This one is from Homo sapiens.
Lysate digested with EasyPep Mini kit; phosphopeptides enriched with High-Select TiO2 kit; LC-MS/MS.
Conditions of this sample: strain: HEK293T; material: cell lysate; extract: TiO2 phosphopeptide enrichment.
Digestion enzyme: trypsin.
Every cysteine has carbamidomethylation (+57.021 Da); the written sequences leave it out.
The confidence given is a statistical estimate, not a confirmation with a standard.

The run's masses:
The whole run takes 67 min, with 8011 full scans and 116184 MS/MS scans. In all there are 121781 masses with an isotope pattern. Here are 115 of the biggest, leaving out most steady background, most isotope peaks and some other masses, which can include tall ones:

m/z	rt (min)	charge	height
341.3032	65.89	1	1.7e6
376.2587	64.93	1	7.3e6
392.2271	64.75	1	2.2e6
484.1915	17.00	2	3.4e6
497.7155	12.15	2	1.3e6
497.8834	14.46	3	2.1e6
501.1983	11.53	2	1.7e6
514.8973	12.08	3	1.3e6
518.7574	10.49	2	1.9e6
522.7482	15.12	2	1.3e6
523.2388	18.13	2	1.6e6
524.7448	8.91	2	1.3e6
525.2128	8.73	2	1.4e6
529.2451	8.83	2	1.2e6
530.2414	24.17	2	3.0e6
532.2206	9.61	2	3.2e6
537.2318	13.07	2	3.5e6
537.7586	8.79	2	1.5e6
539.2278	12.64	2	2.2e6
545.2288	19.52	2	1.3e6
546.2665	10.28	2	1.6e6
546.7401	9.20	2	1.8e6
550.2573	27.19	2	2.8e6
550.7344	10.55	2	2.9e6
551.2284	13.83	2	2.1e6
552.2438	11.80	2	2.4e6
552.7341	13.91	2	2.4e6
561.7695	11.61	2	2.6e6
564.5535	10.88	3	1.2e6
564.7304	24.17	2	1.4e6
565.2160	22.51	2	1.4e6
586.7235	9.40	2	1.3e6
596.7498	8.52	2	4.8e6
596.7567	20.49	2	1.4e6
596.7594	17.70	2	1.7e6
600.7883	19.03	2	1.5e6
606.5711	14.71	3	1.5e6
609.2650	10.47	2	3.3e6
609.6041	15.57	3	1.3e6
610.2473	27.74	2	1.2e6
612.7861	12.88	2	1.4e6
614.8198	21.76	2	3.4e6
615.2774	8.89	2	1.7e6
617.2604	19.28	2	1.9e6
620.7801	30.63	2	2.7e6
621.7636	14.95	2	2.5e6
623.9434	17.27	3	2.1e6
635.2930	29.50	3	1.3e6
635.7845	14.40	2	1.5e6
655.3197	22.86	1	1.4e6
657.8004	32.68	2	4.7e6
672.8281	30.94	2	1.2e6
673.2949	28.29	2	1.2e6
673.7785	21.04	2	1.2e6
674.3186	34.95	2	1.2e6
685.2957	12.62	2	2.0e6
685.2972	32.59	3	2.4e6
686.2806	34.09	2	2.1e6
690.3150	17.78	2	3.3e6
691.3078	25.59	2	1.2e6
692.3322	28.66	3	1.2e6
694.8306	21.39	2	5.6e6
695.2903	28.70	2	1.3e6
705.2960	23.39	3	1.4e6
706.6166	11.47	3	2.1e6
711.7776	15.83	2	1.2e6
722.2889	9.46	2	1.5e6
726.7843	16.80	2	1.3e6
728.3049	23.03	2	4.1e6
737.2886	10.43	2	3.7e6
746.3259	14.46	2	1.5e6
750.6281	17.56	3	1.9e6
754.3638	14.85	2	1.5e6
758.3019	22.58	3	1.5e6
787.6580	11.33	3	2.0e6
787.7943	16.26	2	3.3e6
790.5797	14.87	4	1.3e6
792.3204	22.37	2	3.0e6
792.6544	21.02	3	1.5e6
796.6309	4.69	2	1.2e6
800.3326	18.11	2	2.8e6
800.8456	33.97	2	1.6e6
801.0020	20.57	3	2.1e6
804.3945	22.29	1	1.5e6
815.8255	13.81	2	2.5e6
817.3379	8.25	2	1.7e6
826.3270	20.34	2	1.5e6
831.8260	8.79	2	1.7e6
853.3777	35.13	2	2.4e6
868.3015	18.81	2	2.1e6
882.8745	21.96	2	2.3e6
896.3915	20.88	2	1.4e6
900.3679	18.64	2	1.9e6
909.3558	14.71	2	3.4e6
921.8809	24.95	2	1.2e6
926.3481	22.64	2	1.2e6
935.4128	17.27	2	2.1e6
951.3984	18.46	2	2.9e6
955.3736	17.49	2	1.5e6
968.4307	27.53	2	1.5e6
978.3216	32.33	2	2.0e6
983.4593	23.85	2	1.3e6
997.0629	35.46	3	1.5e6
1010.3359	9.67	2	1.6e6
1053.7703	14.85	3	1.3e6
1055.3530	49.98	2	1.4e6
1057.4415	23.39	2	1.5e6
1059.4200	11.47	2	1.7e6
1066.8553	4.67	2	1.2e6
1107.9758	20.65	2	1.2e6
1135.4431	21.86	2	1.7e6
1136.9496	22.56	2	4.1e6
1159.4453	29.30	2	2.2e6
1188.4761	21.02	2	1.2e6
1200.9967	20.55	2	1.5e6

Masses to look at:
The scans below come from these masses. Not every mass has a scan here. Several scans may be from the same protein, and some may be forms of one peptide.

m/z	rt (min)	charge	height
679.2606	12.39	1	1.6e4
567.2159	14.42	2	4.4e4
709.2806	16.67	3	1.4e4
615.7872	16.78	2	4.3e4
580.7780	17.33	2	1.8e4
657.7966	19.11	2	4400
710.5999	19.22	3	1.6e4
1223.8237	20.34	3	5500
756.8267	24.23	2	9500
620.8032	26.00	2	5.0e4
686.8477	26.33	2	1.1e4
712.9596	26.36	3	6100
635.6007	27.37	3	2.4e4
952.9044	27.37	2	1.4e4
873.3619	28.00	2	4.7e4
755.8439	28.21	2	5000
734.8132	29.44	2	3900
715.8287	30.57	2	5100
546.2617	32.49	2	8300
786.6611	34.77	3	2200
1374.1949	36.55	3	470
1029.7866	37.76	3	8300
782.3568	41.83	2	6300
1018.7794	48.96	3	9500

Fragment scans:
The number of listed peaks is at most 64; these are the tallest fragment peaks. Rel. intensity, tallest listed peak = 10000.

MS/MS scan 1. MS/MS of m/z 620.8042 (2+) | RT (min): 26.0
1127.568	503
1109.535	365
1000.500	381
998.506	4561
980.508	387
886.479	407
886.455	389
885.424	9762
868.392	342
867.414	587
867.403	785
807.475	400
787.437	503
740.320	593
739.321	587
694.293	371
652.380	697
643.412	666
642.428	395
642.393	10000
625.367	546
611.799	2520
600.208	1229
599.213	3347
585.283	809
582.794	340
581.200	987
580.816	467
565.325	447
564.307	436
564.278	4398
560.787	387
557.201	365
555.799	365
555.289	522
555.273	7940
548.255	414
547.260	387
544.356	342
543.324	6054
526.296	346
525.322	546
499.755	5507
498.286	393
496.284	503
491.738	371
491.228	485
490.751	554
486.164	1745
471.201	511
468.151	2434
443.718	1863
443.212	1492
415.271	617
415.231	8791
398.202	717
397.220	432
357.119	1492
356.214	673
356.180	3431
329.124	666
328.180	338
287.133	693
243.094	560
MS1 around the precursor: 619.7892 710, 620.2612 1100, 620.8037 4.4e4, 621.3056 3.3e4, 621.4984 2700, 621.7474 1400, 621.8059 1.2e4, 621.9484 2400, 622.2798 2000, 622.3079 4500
Ion assignments: 415.23 = y4 | 543.32 = y5 +K | 642.39 = y6 +V | 885.42 = y7 +Y(+79.97) | 443.21 = y7++ | 998.51 = y8 +L | 499.76 = y8++ | 1127.57 = y9 +E | 564.28 = y9++ | 243.09 = b2 +(+42.01)-AE | 356.18 = b3 +L | 599.21 = b4 +Y(+79.97) | 397.22 = y4-H2O | 398.20 = y4-NH3 | 526.30 = y5-NH3 | 625.37 = y6-NH3 | 868.39 = y7-NH3 | 1109.54 = y9-H2O | 555.27 = y9-H2O++ | 581.20 = b4-H2O | 328.18 = a3 | 611.80 = p-H2O++ | 329.12 = internal LY(+79.97)-CO | 357.12 = internal LY(+79.97) | 468.15 = internal ELY(+79.97)-H2O | 471.20 = internal Y(+79.97)VK | 486.16 = internal ELY(+79.97)
Best candidate: (+42.01)-AELY(+79.97)VKPGNK
Certainty: 99%
Lower-ranked matches: none
From: Steroid receptor RNA activator 1 (SRA1, Q9HD15)

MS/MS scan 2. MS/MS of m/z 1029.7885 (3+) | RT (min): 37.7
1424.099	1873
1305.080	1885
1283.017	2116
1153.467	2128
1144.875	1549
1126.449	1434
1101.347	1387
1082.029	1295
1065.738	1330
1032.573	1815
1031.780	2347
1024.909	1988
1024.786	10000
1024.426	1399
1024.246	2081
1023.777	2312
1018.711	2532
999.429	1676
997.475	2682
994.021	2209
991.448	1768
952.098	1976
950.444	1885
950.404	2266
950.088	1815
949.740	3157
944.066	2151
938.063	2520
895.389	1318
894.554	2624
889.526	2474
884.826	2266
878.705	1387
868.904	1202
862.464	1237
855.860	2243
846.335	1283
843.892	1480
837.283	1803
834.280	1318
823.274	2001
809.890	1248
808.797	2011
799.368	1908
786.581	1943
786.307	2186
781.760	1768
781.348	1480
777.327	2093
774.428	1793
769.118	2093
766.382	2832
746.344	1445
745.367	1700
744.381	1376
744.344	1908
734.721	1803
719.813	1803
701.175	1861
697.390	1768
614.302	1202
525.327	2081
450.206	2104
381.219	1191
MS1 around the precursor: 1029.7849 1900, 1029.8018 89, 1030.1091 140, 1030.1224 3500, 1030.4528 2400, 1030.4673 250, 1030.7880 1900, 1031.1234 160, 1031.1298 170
Ion assignments: 381.22 = y3 +PHK | 744.34 = y6 +PVS(+79.97) | 1153.47 = y20++ | 1283.02 = y23++ +DGS | 1023.78 = p-H2O+++
Best candidate: QLPALDGSLM(+15.99)GPES(+79.97)PPAQEEEAPVS(+79.97)PHK
Certainty: 40%
Lower-ranked matches: QLPALDGS(+79.97)LM(+15.99)GPESPPAQEEEAPVS(+79.97)PHK - 15%
From: Protein KRI1 homolog (KRI1, Q8N9T8), if the peptide is right

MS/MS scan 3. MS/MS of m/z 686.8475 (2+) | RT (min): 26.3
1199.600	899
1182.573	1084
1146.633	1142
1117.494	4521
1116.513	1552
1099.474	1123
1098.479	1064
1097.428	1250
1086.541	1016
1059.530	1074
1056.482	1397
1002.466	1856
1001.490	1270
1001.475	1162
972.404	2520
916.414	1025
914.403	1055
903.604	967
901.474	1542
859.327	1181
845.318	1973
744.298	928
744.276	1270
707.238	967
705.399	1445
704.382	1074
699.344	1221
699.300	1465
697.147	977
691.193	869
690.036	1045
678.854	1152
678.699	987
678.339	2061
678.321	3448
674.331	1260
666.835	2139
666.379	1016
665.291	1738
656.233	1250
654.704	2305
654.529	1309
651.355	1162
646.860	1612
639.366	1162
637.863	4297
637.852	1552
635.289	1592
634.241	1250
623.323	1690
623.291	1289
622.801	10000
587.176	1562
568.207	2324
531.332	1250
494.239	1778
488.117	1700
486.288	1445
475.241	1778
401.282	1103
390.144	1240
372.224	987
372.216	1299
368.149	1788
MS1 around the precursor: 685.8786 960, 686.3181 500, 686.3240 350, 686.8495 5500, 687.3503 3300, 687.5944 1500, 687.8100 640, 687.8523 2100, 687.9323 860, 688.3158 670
Ion assignments: 401.28 = y3 +LLR | 1001.48 = y7 | 1116.51 = y8 +D | 622.80 = y9++ +K | 372.22 = b3 +KKD | 744.30 = b5 +Y(+79.97)E | 972.40 = b7 +VE | 1098.48 = y8-H2O | 1099.47 = y8-NH3 | 637.86 = p-H3PO4++ | 678.34 = p-NH3++ | 587.18 = internal DY(+79.97)EV
Best candidate: KKDY(+79.97)EVELLR
Certainty: 99%
Lower-ranked matches: none
From: Nucleolar transcription factor 1 (UBTF, P17480)

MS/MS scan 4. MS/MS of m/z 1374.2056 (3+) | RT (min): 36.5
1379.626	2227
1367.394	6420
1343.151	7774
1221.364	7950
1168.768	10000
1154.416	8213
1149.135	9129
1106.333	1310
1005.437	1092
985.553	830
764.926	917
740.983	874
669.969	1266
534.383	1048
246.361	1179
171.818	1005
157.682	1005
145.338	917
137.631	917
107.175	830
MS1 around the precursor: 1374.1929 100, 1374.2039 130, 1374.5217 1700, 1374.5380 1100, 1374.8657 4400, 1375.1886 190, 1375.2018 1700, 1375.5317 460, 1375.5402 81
Ion assignments: no assignments
Best candidate: unassigned

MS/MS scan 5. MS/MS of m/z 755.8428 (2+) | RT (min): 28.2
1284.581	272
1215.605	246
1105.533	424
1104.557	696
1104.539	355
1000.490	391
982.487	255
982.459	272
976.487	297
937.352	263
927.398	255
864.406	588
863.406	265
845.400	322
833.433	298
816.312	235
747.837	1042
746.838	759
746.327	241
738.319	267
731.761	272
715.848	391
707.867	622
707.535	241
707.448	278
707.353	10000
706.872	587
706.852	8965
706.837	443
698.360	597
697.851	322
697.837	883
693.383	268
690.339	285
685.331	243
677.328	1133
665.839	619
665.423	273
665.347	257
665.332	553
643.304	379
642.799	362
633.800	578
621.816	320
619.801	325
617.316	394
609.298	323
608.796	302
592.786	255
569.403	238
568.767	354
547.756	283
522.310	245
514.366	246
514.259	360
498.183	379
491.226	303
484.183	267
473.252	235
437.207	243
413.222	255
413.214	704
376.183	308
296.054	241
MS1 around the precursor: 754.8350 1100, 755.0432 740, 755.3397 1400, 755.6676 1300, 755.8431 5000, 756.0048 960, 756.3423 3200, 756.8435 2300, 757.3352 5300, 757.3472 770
Ion assignments: 413.21 = y3 +HEK | 514.26 = y4 +T | 677.33 = y5 +Y | 863.41 = y6 +W | 976.49 = y7 +L | 1104.54 = y8 +Q | 665.33 = y10++ +PQ | 845.40 = y6-H2O | 437.21 = b4-H3PO4 | 1000.49 = b8-H3PO4 | 633.80 = b10-H3PO4++ | 706.85 = p-H3PO4++ | 746.84 = p-H2O++ | 665.84 = y10++ M+1 | 707.35 = p-H3PO4++ M+1 | 1105.53 = y8 M+1
Best candidate: T(+79.97)PQQLWYTHEK
Certainty: 99%
Lower-ranked matches: none
From: Nucleolar transcription factor 1 (UBTF, P17480)

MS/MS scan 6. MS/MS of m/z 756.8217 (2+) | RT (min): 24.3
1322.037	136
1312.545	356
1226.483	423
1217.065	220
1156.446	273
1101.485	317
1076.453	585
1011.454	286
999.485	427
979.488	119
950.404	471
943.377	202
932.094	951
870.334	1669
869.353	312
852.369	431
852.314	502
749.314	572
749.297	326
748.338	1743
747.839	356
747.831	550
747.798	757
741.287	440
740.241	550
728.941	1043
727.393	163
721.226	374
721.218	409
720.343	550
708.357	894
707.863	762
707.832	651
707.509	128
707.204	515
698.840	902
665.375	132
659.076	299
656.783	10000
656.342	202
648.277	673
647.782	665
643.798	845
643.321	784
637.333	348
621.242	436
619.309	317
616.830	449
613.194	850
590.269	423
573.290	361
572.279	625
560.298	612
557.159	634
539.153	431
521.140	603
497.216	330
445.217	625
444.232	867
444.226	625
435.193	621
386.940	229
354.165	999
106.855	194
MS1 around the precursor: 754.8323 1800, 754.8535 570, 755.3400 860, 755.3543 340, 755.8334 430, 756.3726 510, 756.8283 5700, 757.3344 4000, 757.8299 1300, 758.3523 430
Ion assignments: 444.23 = y4 | 572.28 = y5 +Q | 643.32 = y6 +A | 1312.55 = y11 | 656.78 = y11++ | 870.33 = b7 | 647.78 = y11-H2O++ | 648.28 = y11-NH3++ | 852.31 = b7-H2O | 707.83 = p-H3PO4++ | 747.83 = p-H2O++ | 741.29 = internal PDTY(+79.97)LA
Best candidate: EAPDTY(+79.97)LAQGPDR
Certainty: 80%
Lower-ranked matches: none
From: NF-kappa-B inhibitor beta (NFKBIB, Q15653), if the peptide is right

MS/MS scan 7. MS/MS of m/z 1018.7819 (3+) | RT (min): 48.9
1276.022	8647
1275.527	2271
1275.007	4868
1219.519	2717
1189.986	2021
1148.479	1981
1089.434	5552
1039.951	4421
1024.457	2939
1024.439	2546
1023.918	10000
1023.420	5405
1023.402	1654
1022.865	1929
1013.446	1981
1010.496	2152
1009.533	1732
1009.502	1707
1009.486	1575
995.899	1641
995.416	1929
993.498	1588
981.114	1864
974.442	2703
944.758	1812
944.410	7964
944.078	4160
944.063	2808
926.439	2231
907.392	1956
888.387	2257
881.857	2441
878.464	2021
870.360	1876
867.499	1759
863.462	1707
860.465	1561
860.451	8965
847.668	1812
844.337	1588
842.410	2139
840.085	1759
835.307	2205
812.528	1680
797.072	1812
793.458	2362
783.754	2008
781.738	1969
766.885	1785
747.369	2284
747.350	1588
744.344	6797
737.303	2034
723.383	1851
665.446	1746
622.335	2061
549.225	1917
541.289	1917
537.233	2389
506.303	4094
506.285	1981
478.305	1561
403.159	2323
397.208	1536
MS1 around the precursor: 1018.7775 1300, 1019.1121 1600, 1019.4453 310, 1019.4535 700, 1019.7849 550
Ion assignments: 744.34 = y6 | 944.41 = y8 +EA | 537.23 = y9++ +E | 881.86 = y15++ | 1023.42 = y18++ +GPE | 1275.01 = y23++ | 944.08 = y26+++ +PAL | 506.30 = b5 | 878.46 = b9 | 1009.50 = b10 +M | 974.44 = y18-H3PO4++ | 1039.95 = y19-H3PO4++ | 747.37 = b8-H2O | 860.45 = b9-H2O | 478.31 = a5 | 397.21 = internal PALD | 1010.50 = b10 M+1 | 1023.92 = y18++ M+1
Best candidate: (-17.03)-QLPALDGSLMGPES(+79.97)PPAQEEEAPVS(+79.97)PHK
Certainty: 90%
Lower-ranked matches: none
From: Protein KRI1 homolog (KRI1, Q8N9T8)

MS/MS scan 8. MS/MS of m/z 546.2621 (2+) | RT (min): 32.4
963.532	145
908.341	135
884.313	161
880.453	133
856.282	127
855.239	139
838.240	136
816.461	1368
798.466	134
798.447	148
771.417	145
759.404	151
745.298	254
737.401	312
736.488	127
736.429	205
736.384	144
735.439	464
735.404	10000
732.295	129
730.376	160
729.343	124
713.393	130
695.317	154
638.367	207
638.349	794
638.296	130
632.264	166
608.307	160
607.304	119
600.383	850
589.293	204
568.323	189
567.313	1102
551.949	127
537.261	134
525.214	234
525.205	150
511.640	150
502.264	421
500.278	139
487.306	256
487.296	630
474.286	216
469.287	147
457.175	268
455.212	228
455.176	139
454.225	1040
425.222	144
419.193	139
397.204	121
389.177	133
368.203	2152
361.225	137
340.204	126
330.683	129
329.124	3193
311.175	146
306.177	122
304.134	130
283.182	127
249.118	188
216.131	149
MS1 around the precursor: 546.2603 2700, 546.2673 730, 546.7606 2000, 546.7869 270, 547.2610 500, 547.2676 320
Ion assignments: 397.20 = y3 +YSK | 454.23 = y4 +G | 567.31 = y5 +L | 638.35 = y6 +A | 735.40 = y7 +P | 368.20 = y7++ | 525.21 = b4 | 638.30 = b5 +L | 695.32 = b6 +G | 216.13 = y2-H2O | 329.12 = a2 | 537.26 = p-H2O++ | 502.26 = internal PALGY | 589.29 = internal PALGYS
Best candidate: Y(+79.97)LPALGYSK
Certainty: 99%
Lower-ranked matches: none
From: Tyrosine--tRNA ligase, cytoplasmic (YARS1, P54577)

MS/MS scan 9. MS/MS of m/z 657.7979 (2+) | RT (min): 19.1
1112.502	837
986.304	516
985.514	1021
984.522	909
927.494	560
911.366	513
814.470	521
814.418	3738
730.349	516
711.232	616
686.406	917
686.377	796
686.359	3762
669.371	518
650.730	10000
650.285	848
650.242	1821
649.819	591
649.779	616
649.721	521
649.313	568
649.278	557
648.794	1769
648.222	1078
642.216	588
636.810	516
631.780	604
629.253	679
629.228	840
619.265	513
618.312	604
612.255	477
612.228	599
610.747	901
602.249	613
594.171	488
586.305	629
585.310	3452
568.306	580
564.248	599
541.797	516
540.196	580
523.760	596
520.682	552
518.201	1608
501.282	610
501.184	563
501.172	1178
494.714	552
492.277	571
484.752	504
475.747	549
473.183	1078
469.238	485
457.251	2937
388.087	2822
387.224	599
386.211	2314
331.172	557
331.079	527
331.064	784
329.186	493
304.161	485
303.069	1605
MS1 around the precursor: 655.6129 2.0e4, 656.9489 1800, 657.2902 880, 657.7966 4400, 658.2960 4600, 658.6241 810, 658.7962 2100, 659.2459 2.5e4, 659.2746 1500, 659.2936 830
Ion assignments: 386.21 = y4 | 457.25 = y5 +A | 585.31 = y6 +Q | 686.36 = y7 +T | 814.42 = y8 +Q | 927.49 = y9 +L | 984.52 = y10 +G | 331.06 = b2 +SY(+79.97) | 388.09 = b3 +G | 501.17 = b4 +L | 629.23 = b5 +Q | 911.37 = b8-H2O | 303.07 = a2 | 648.79 = p-H2O++ | 649.28 = p-NH3++ | 649.78 = p-NH3++ M+1 | 650.29 = p-NH3++ M+2
Best candidate: SY(+79.97)GLQTQAGGPR
Certainty: 95%
Lower-ranked matches: none
From: Steroid receptor RNA activator 1 (SRA1, Q9HD15)

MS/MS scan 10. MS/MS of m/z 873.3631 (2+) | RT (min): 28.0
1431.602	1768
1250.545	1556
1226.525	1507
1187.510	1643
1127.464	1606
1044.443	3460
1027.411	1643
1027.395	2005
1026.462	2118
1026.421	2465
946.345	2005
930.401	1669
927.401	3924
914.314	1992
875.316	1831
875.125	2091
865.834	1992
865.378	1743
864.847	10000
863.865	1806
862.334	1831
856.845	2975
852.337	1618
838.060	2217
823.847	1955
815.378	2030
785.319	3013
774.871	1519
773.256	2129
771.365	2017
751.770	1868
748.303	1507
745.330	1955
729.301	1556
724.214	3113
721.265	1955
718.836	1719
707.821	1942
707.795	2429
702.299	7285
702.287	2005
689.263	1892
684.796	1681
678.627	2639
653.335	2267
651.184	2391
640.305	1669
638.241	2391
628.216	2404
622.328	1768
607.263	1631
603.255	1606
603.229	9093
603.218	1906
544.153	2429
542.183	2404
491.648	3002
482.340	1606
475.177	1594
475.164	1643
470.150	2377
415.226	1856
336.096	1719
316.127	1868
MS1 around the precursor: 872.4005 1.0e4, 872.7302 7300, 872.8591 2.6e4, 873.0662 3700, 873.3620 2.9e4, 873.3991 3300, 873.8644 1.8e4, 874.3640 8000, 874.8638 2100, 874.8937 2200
Ion assignments: 475.16 = y3 +Y(+79.97)GR | 603.23 = y4 +Q | 702.30 = y5 +V | 815.38 = y6 +I | 1187.51 = y9 +ENE | 316.13 = b2 +WE | 1044.44 = b8 | 927.40 = y7-NH3 | 542.18 = b4-NH3 | 914.31 = b7-NH3 | 1026.42 = b8-H2O | 1027.40 = b8-NH3 | 864.85 = p-NH3++
Best candidate: WEDQENEIVQY(+79.97)GR
Certainty: 99%
Lower-ranked matches: none
From: Alpha-catulin (CTNNAL1, Q9UBT7)

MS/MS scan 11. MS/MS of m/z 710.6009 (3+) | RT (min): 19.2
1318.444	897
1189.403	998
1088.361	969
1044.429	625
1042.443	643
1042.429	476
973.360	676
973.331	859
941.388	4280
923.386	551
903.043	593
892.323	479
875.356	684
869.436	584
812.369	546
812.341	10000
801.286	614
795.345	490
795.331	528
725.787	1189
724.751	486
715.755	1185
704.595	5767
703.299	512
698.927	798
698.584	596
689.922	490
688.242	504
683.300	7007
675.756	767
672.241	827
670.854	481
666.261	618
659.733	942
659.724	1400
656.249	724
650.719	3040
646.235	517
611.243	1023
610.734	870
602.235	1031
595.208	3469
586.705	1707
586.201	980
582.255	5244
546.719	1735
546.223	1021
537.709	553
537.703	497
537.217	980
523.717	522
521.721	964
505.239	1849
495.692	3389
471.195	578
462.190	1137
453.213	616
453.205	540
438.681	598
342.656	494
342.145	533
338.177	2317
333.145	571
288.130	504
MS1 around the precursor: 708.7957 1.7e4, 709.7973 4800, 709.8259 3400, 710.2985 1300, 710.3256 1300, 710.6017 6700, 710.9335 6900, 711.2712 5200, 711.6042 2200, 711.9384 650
Ion assignments: 683.30 = y6 | 812.34 = y7 +E | 941.39 = y8 +E | 471.20 = y8++ | 537.70 = b10++ | 1189.40 = b11 +D | 595.21 = b11++ | 1318.44 = b12 +E | 659.73 = b12++ | 333.15 = y6-H2O++ | 795.33 = y7-NH3 | 923.39 = y8-H2O | 462.19 = y8-H2O++ | 546.22 = b11-H3PO4++ | 586.20 = b11-H2O++ | 586.71 = b11-NH3++ | 610.73 = b12-H3PO4++ | 650.72 = b12-H2O++ | 704.60 = p-H2O+++
Best candidate: M(+15.99)AS(+79.97)GTASRSEDEES(+79.97)LAGQK
Certainty: 20%
Lower-ranked matches: M(+15.99)ASGTASRS(+79.97)EDEES(+79.97)LAGQK - 20%; M(+15.99)ASGTAS(+79.97)RSEDEES(+79.97)LAGQK - 10%; M(+15.99)ASGT(+79.97)ASRSEDEES(+79.97)LAGQK - 10%
From: Microspherule protein 1 (MCRS1, Q96EZ8), if the peptide is right

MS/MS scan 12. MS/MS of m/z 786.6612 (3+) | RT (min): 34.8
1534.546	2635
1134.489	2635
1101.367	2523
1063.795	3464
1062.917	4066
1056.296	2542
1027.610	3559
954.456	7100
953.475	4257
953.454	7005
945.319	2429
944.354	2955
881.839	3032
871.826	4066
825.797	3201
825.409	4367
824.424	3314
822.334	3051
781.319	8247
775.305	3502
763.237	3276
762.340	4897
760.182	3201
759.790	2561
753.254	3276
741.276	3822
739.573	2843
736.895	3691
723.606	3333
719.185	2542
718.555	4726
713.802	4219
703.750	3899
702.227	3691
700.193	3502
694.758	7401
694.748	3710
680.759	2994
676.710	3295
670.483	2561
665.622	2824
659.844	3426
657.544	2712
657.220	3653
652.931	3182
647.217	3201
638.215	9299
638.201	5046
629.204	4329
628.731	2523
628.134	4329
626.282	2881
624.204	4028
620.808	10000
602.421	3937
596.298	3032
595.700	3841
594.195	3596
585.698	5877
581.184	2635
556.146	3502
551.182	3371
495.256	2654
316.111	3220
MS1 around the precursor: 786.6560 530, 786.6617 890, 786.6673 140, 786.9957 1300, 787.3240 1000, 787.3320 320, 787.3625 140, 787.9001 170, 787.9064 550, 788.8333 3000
Ion assignments: 495.26 = y4 | 596.30 = y5 +T | 824.42 = y7 +DL | 953.45 = y8 +E | 620.81 = y11++ +SSL | 316.11 = b3 +EDA | 1534.55 = b12 | 881.84 = b14++ +DL | 1062.92 = b17++ +TFN | 551.18 = b8-NH3++ | 594.20 = b9-H2O++ | 638.20 = b10-NH3++ | 694.75 = b11-NH3++ | 954.46 = y8 M+1
Best candidate: EDACRDY(+79.97)QSSLEDLTFNSK
Certainty: 50%
Lower-ranked matches: none
From: Pre-mRNA cleavage complex 2 protein Pcf11 (PCF11, O94913), if the peptide is right

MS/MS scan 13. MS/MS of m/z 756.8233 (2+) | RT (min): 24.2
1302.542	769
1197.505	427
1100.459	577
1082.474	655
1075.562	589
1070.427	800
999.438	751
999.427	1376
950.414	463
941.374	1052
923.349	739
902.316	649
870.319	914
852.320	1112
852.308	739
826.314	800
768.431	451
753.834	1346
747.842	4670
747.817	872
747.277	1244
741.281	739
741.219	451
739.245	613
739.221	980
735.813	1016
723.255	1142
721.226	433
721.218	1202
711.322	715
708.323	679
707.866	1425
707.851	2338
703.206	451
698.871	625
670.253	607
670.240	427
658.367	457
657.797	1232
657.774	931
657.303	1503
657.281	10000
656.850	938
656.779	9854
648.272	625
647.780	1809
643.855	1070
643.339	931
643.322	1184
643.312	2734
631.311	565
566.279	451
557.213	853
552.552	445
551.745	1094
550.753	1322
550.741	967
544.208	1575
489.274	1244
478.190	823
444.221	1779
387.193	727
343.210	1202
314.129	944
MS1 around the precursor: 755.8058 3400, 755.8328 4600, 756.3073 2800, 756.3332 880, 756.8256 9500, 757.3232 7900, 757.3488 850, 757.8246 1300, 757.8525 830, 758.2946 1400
Ion assignments: 387.19 = y3 +PDR | 444.22 = y4 +G | 643.31 = y6 +AQ | 999.43 = y8 +Y(+79.97)L | 1100.46 = y9 +T | 550.74 = y9++ | 656.78 = y11++ +PD | 870.32 = b7 | 941.37 = b8 +A | 1082.47 = y9-H2O | 1197.51 = y10-H2O | 647.78 = y11-H2O++ | 648.27 = y11-NH3++ | 739.25 = b6-H2O | 852.32 = b7-H2O | 923.35 = b8-H2O | 747.82 = p-H2O++ | 670.24 = internal PDTY(+79.97)L | 741.28 = internal PDTY(+79.97)LA | 657.28 = y11++ M+1
Best candidate: EAPDTY(+79.97)LAQGPDR
Certainty: 99%
Lower-ranked matches: none
From: NF-kappa-B inhibitor beta (NFKBIB, Q15653)

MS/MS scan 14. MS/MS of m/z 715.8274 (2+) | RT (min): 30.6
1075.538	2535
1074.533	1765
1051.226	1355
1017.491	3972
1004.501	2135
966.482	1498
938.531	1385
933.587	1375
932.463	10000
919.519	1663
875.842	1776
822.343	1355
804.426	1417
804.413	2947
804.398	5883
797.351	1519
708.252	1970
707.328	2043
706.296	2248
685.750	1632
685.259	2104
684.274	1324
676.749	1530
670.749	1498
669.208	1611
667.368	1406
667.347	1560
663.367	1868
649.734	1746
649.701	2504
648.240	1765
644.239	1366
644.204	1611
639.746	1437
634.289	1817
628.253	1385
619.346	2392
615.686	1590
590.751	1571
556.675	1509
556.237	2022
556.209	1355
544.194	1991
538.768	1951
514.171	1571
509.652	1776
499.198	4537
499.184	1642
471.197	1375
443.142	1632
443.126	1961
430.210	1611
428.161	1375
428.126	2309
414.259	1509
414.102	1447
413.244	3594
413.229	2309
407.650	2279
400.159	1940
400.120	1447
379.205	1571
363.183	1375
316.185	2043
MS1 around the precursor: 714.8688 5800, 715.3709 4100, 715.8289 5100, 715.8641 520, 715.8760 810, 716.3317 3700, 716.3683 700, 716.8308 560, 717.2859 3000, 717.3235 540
Ion assignments: 634.29 = y5 | 804.40 = y7 +GL | 932.46 = y9 +GA | 1074.53 = y11 +AA | 428.16 = b3 +LY(+79.97)A | 499.20 = b4 +A | 556.21 = b5 +G | 684.27 = b7 +AG | 797.35 = b8 +L | 400.16 = a3 | 471.20 = a4 | 707.33 = p-NH3++ | 430.21 = internal GLCV
Best candidate: LY(+79.97)AAGAGLCVAER
Certainty: 99%
Lower-ranked matches: none
From: NF-kappa-B inhibitor beta (NFKBIB, Q15653)

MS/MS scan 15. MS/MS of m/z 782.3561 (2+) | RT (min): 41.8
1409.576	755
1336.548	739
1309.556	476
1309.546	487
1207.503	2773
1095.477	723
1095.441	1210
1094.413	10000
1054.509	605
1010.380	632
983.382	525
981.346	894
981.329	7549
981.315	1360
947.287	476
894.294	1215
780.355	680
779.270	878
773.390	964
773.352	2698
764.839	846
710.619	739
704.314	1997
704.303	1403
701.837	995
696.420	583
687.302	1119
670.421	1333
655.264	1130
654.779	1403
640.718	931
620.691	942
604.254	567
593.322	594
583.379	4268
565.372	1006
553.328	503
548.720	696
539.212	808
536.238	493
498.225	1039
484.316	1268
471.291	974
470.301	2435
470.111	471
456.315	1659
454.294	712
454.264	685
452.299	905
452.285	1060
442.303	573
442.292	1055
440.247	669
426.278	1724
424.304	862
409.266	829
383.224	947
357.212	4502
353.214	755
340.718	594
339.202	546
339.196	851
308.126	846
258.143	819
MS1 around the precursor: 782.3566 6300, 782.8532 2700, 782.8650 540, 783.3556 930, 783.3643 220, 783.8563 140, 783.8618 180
Ion assignments: 981.33 = y7 | 1094.41 = y8 +I | 1207.50 = y9 +L | 604.25 = y9++ | 258.14 = b2 +EK | 357.21 = b3 +V | 470.30 = b4 +L | 583.38 = b5 +I | 339.20 = b3-H2O | 452.29 = b4-H2O | 565.37 = b5-H2O | 442.30 = a4 | 773.35 = p-H2O++
Best candidate: EKVLIT(+79.97)T(+79.97)NVCAR
Certainty: 90%
Lower-ranked matches: none
From: ATP-dependent RNA helicase DDX25 (DDX25, Q9UHL0)

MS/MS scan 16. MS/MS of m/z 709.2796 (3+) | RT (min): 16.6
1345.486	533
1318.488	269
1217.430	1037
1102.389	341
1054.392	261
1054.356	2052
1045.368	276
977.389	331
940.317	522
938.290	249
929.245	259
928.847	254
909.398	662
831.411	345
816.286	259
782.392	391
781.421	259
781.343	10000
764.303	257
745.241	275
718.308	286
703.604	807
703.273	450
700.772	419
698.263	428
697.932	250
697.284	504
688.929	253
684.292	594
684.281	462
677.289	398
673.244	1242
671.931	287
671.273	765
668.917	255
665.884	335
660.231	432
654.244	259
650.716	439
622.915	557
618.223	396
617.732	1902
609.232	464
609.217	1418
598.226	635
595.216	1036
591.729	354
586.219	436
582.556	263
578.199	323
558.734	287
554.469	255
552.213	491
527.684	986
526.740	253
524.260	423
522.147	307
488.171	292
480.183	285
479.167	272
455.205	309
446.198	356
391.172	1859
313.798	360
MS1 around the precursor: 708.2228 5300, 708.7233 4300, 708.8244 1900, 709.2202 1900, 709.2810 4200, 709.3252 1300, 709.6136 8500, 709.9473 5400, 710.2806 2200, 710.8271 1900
Ion assignments: 524.26 = y4 | 684.29 = y5 +C | 781.34 = y6 +P | 391.17 = y6++ | 909.40 = y7 +Q | 455.21 = y7++ | 622.92 = y14+++ | 977.39 = y15++ +S | 598.23 = b6 | 697.28 = b7 +V | 940.32 = b8 +Y(+79.97) | 1054.36 = b9 +N | 527.68 = b9++ | 1217.43 = b10 +Y | 609.22 = b10++ | 1345.49 = b11 +Q | 673.24 = b11++ | 764.30 = y6-NH3 | 446.20 = y7-H2O++ | 703.27 = p-H2O+++ | 703.60 = p-NH3+++
Best candidate: DGSSNHVY(+79.97)NYQPCDHPR
Certainty: 99%
Lower-ranked matches: none
From: Histone-lysine N-methyltransferase EZH2 (EZH2, Q15910)

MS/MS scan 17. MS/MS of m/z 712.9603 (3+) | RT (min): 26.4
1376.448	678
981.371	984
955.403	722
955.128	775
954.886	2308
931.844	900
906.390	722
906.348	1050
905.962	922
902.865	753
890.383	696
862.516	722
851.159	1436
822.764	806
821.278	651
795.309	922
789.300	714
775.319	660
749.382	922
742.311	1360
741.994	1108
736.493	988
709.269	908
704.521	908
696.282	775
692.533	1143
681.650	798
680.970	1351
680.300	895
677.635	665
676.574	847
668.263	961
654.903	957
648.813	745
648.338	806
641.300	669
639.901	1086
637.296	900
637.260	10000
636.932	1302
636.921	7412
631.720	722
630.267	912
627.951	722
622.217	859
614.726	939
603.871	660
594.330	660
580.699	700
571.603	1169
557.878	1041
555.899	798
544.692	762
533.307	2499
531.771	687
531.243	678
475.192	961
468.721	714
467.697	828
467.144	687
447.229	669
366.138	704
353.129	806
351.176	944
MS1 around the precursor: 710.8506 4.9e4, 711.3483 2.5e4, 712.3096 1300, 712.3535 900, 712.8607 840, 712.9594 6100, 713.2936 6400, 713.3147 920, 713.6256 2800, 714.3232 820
Ion assignments: 533.31 = y5 | 648.34 = y6 +D | 749.38 = y7 +T | 789.30 = y13++ | 906.35 = y15++ +PH | 954.89 = y16++ +P | 636.92 = y16+++ | 580.70 = b9++ | 709.27 = b6-H2O | 696.28 = b12-H3PO4++ | 680.30 = p-H3PO4+++ | 637.26 = y16+++ M+1
Best candidate: VEPPHS(+79.97)S(+79.97)HEDLTDGLSTR
Certainty: 90%
Lower-ranked matches: none
From: Transmembrane protein 94 (TMEM94, Q12767)

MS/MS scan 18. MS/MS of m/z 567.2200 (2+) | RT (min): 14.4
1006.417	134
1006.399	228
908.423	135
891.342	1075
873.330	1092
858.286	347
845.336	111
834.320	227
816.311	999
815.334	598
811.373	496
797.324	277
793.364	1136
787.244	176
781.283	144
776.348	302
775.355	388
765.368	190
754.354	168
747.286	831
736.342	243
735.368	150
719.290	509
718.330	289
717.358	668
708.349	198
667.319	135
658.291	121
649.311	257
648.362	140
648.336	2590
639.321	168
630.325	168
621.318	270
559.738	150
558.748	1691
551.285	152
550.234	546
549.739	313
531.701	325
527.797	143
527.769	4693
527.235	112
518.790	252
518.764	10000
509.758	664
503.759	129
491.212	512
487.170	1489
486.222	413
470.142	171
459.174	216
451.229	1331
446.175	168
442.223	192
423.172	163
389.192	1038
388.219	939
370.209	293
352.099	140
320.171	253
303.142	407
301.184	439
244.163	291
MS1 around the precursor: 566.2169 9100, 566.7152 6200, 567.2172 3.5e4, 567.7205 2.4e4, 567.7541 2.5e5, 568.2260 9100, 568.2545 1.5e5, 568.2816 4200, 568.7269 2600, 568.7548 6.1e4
Ion assignments: 781.28 = y5 | 531.70 = y8++ +SGH | 858.29 = b7
Best candidate: ASGHY(+79.97)FDEK
Certainty: 90%
Lower-ranked matches: none
From: Pre-mRNA cleavage complex 2 protein Pcf11 (PCF11, O94913)

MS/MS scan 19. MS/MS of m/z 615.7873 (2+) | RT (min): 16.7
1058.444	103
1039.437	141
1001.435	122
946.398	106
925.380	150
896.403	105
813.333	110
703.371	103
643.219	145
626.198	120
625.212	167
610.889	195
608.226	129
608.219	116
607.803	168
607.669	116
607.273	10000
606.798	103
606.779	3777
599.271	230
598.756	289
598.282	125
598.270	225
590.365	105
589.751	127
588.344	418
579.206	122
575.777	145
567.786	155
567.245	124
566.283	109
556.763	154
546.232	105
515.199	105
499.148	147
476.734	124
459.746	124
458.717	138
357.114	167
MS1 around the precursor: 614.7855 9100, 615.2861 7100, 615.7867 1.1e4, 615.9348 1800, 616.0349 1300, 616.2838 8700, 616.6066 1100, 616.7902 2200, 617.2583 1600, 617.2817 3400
Ion assignments: 588.34 = y5 | 703.37 = y6 +D | 946.40 = y7 +Y(+79.97) | 643.22 = b4 | 625.21 = b4-H2O | 626.20 = b4-NH3 | 357.11 = b5-NH3++ | 925.38 = b7-NH3 | 1039.44 = b8-NH3 | 606.78 = p-H2O++ | 607.27 = p-NH3++
Best candidate: QRY(+79.97)DSVINR
Certainty: 90%
Lower-ranked matches: none
From: Pre-mRNA cleavage complex 2 protein Pcf11 (PCF11, O94913)

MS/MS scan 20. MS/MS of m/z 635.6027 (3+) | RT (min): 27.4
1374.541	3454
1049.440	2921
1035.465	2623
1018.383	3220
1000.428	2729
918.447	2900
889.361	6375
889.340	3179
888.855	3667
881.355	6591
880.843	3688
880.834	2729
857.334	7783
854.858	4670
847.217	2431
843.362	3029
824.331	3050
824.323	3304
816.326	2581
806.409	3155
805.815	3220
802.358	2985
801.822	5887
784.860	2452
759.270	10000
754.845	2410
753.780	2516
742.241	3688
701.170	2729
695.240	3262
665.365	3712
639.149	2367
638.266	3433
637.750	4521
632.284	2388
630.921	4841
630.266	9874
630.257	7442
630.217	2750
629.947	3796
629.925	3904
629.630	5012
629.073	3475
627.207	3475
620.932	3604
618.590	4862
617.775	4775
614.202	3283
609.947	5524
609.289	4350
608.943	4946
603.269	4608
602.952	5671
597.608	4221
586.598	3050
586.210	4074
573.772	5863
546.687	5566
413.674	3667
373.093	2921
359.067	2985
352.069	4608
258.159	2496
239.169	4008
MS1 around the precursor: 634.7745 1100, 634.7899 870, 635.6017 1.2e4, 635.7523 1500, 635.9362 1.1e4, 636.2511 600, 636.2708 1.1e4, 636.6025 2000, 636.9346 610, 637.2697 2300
Ion assignments: 573.77 = y8++ | 824.33 = y11++ +Y(+79.97)EE | 888.86 = y12++ +E | 630.22 = b4 | 759.27 = b5 +E | 637.75 = b9++ | 742.24 = b5-NH3 | 602.95 = p-H3PO4+++ | 629.93 = p-NH3+++ | 630.26 = p-NH3+++ M+1 | 889.36 = y12++ M+1
Best candidate: KEY(+79.97)EEIMRDY(+79.97)IQK
Certainty: 90%
Lower-ranked matches: none
From: Nucleolar transcription factor 1 (UBTF, P17480)

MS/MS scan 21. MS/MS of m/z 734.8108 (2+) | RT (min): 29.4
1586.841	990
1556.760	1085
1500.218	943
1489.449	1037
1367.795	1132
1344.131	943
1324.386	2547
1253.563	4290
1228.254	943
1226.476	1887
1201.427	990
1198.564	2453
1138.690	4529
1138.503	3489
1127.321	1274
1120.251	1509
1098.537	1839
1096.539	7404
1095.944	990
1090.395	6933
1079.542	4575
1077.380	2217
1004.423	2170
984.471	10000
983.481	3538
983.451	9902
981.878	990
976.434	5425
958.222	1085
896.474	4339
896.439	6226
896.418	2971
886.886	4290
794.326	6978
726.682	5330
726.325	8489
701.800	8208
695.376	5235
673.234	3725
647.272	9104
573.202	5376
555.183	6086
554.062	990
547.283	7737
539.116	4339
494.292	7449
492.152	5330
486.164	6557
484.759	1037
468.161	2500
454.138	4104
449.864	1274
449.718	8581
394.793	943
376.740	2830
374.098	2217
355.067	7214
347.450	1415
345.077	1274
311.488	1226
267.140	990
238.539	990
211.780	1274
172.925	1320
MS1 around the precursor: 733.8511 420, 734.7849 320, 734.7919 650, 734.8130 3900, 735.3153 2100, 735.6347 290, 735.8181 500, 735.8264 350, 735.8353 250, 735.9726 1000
Ion assignments: 494.29 = y4 | 896.44 = y7 +CQN | 983.45 = y8 +S | 1096.54 = y9 +I | 486.16 = b3 +EY(+79.97)I | 573.20 = b4 +S | 355.07 = b2-H2O | 468.16 = b3-H2O | 555.18 = b4-H2O
Best candidate: EY(+79.97)ISCQNTVFK
Certainty: 90%
Lower-ranked matches: none
From: CASP8-associated protein 2 (CASP8AP2, Q9UKL3)

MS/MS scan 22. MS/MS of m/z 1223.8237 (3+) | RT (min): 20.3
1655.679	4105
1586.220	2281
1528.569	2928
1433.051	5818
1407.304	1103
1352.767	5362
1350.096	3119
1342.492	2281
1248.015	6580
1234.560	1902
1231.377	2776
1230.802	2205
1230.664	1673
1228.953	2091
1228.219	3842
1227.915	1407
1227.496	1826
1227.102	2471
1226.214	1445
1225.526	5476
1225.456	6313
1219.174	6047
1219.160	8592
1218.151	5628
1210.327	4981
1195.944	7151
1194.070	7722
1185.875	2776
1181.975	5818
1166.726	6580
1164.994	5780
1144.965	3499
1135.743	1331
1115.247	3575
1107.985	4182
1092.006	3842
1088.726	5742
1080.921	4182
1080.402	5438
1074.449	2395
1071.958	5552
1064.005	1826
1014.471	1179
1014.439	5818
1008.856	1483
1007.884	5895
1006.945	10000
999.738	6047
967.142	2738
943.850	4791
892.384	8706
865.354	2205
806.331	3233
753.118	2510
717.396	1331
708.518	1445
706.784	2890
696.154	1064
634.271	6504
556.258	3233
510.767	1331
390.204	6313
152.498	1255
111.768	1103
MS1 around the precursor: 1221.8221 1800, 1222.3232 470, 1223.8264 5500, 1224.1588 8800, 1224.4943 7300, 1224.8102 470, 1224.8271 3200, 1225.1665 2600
Ion assignments: 390.20 = y4 | 634.27 = y6 +ED | 806.33 = y8 +GD | 1342.49 = y14 | 1528.57 = y16 +AD | 943.85 = y20++ | 1007.88 = y21++ +Q | 1655.68 = b16 | 892.38 = b17++ +Q | 1006.95 = b20++ +GTA | 1218.15 = p-NH3+++
Best candidate: VEEAEGHTEVTEAEGSQGTAEADGPGAS(+79.97)SGDEDASGR
Certainty: 30%
Lower-ranked matches: VEEAEGHTEVTEAEGSQGTAEADGPGASS(+79.97)GDEDASGR - 25%
From: Centromere protein T (CENPT, Q96BT3), if the peptide is right

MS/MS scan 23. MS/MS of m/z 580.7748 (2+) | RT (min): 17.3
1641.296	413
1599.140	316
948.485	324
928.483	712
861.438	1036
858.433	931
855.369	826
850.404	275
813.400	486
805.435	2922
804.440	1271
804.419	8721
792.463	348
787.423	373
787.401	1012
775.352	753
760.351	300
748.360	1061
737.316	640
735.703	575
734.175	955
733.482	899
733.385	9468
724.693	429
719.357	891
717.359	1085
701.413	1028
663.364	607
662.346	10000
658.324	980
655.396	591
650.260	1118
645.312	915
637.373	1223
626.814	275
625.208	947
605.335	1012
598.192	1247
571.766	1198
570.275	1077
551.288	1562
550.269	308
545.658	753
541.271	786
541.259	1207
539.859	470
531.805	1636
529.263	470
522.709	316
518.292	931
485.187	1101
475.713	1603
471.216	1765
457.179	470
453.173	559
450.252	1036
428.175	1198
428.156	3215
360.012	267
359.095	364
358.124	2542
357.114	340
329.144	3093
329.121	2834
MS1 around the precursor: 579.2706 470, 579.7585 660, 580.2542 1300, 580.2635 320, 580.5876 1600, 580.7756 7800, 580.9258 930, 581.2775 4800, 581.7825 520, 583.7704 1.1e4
Ion assignments: 518.29 = y5 | 605.34 = y6 +S | 662.35 = y7 +G | 733.39 = y8 +A | 804.42 = y9 +A | 357.11 = b2 +Y(+79.97)L | 428.16 = b3 +A | 645.31 = y7-NH3 | 787.40 = y9-NH3 | 450.25 = y10-H2O++ | 329.12 = a2 | 571.77 = p-H2O++
Best candidate: Y(+79.97)LAAGSSNAVK
Certainty: 99%
Lower-ranked matches: none
From: Rab-like protein 3 (RABL3, Q5HYI8)

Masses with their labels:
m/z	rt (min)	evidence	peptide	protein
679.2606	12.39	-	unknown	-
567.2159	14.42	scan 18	ASGHY(+79.97)FDEK	PCF11
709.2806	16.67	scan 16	DGSSNHVY(+79.97)NYQPCDHPR	EZH2
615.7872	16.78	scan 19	QRY(+79.97)DSVINR	PCF11
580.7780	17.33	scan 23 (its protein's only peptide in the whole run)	Y(+79.97)LAAGSSNAVK	RABL3 (rests on one peptide)
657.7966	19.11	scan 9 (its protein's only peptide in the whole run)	SY(+79.97)GLQTQAGGPR	SRA1 (rests on one peptide)
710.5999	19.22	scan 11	M(+15.99)AS(+79.97)GTASRSEDEES(+79.97)LAGQK (only a guess)	MCRS1, if the peptide is right
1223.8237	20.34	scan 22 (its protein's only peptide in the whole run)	VEEAEGHTEVTEAEGSQGTAEADGPGAS(+79.97)SGDEDASGR (only a guess)	CENPT, if the peptide is right (rests on one peptide)
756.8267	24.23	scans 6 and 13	EAPDTY(+79.97)LAQGPDR	NFKBIB
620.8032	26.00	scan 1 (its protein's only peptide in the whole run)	(+42.01)-AELY(+79.97)VKPGNK	SRA1 (rests on one peptide)
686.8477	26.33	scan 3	KKDY(+79.97)EVELLR	UBTF
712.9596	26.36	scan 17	VEPPHS(+79.97)S(+79.97)HEDLTDGLSTR	TMEM94
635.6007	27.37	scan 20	KEY(+79.97)EEIMRDY(+79.97)IQK	UBTF
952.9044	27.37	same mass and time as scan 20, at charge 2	KEY(+79.97)EEIMRDY(+79.97)IQK	UBTF
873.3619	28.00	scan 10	WEDQENEIVQY(+79.97)GR	CTNNAL1
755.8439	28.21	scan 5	T(+79.97)PQQLWYTHEK	UBTF
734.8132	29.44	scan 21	EY(+79.97)ISCQNTVFK	CASP8AP2
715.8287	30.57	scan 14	LY(+79.97)AAGAGLCVAER	NFKBIB
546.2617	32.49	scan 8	Y(+79.97)LPALGYSK	YARS1
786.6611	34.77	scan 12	EDACRDY(+79.97)QSSLEDLTFNSK (uncertain)	PCF11, if the peptide is right
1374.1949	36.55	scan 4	unknown	-
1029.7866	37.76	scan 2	QLPALDGSLM(+15.99)GPES(+79.97)PPAQEEEAPVS(+79.97)PHK (only a guess)	KRI1, if the peptide is right
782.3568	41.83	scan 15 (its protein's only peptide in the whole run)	EKVLIT(+79.97)T(+79.97)NVCAR	DDX25 (rests on one peptide)
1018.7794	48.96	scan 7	(-17.03)-QLPALDGSLMGPES(+79.97)PPAQEEEAPVS(+79.97)PHK	KRI1

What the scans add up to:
- Scans 1 and 9: 2 peptides of Steroid receptor RNA activator 1 (SRA1, Q9HD15). These scans cover residues 2-11 and 22-33 of its 224 residues.
- Scans 3, 5 and 20: 3 peptides of Nucleolar transcription factor 1 (UBTF, P17480). These scans cover residues 201-211, 254-266 and 351-360 of its 764 residues.
- Scans 13 and 14: 2 peptides of NF-kappa-B inhibitor beta (NFKBIB, Q15653). These scans cover residues 113-125 and 156-168 of its 356 residues. Scan 6 may belong here too.
- Scans 18 and 19: 2 peptides of Pre-mRNA cleavage complex 2 protein Pcf11 (PCF11, O94913). These scans cover residues 1185-1193 and 1328-1336 of its 1555 residues. Scan 12 may belong here too.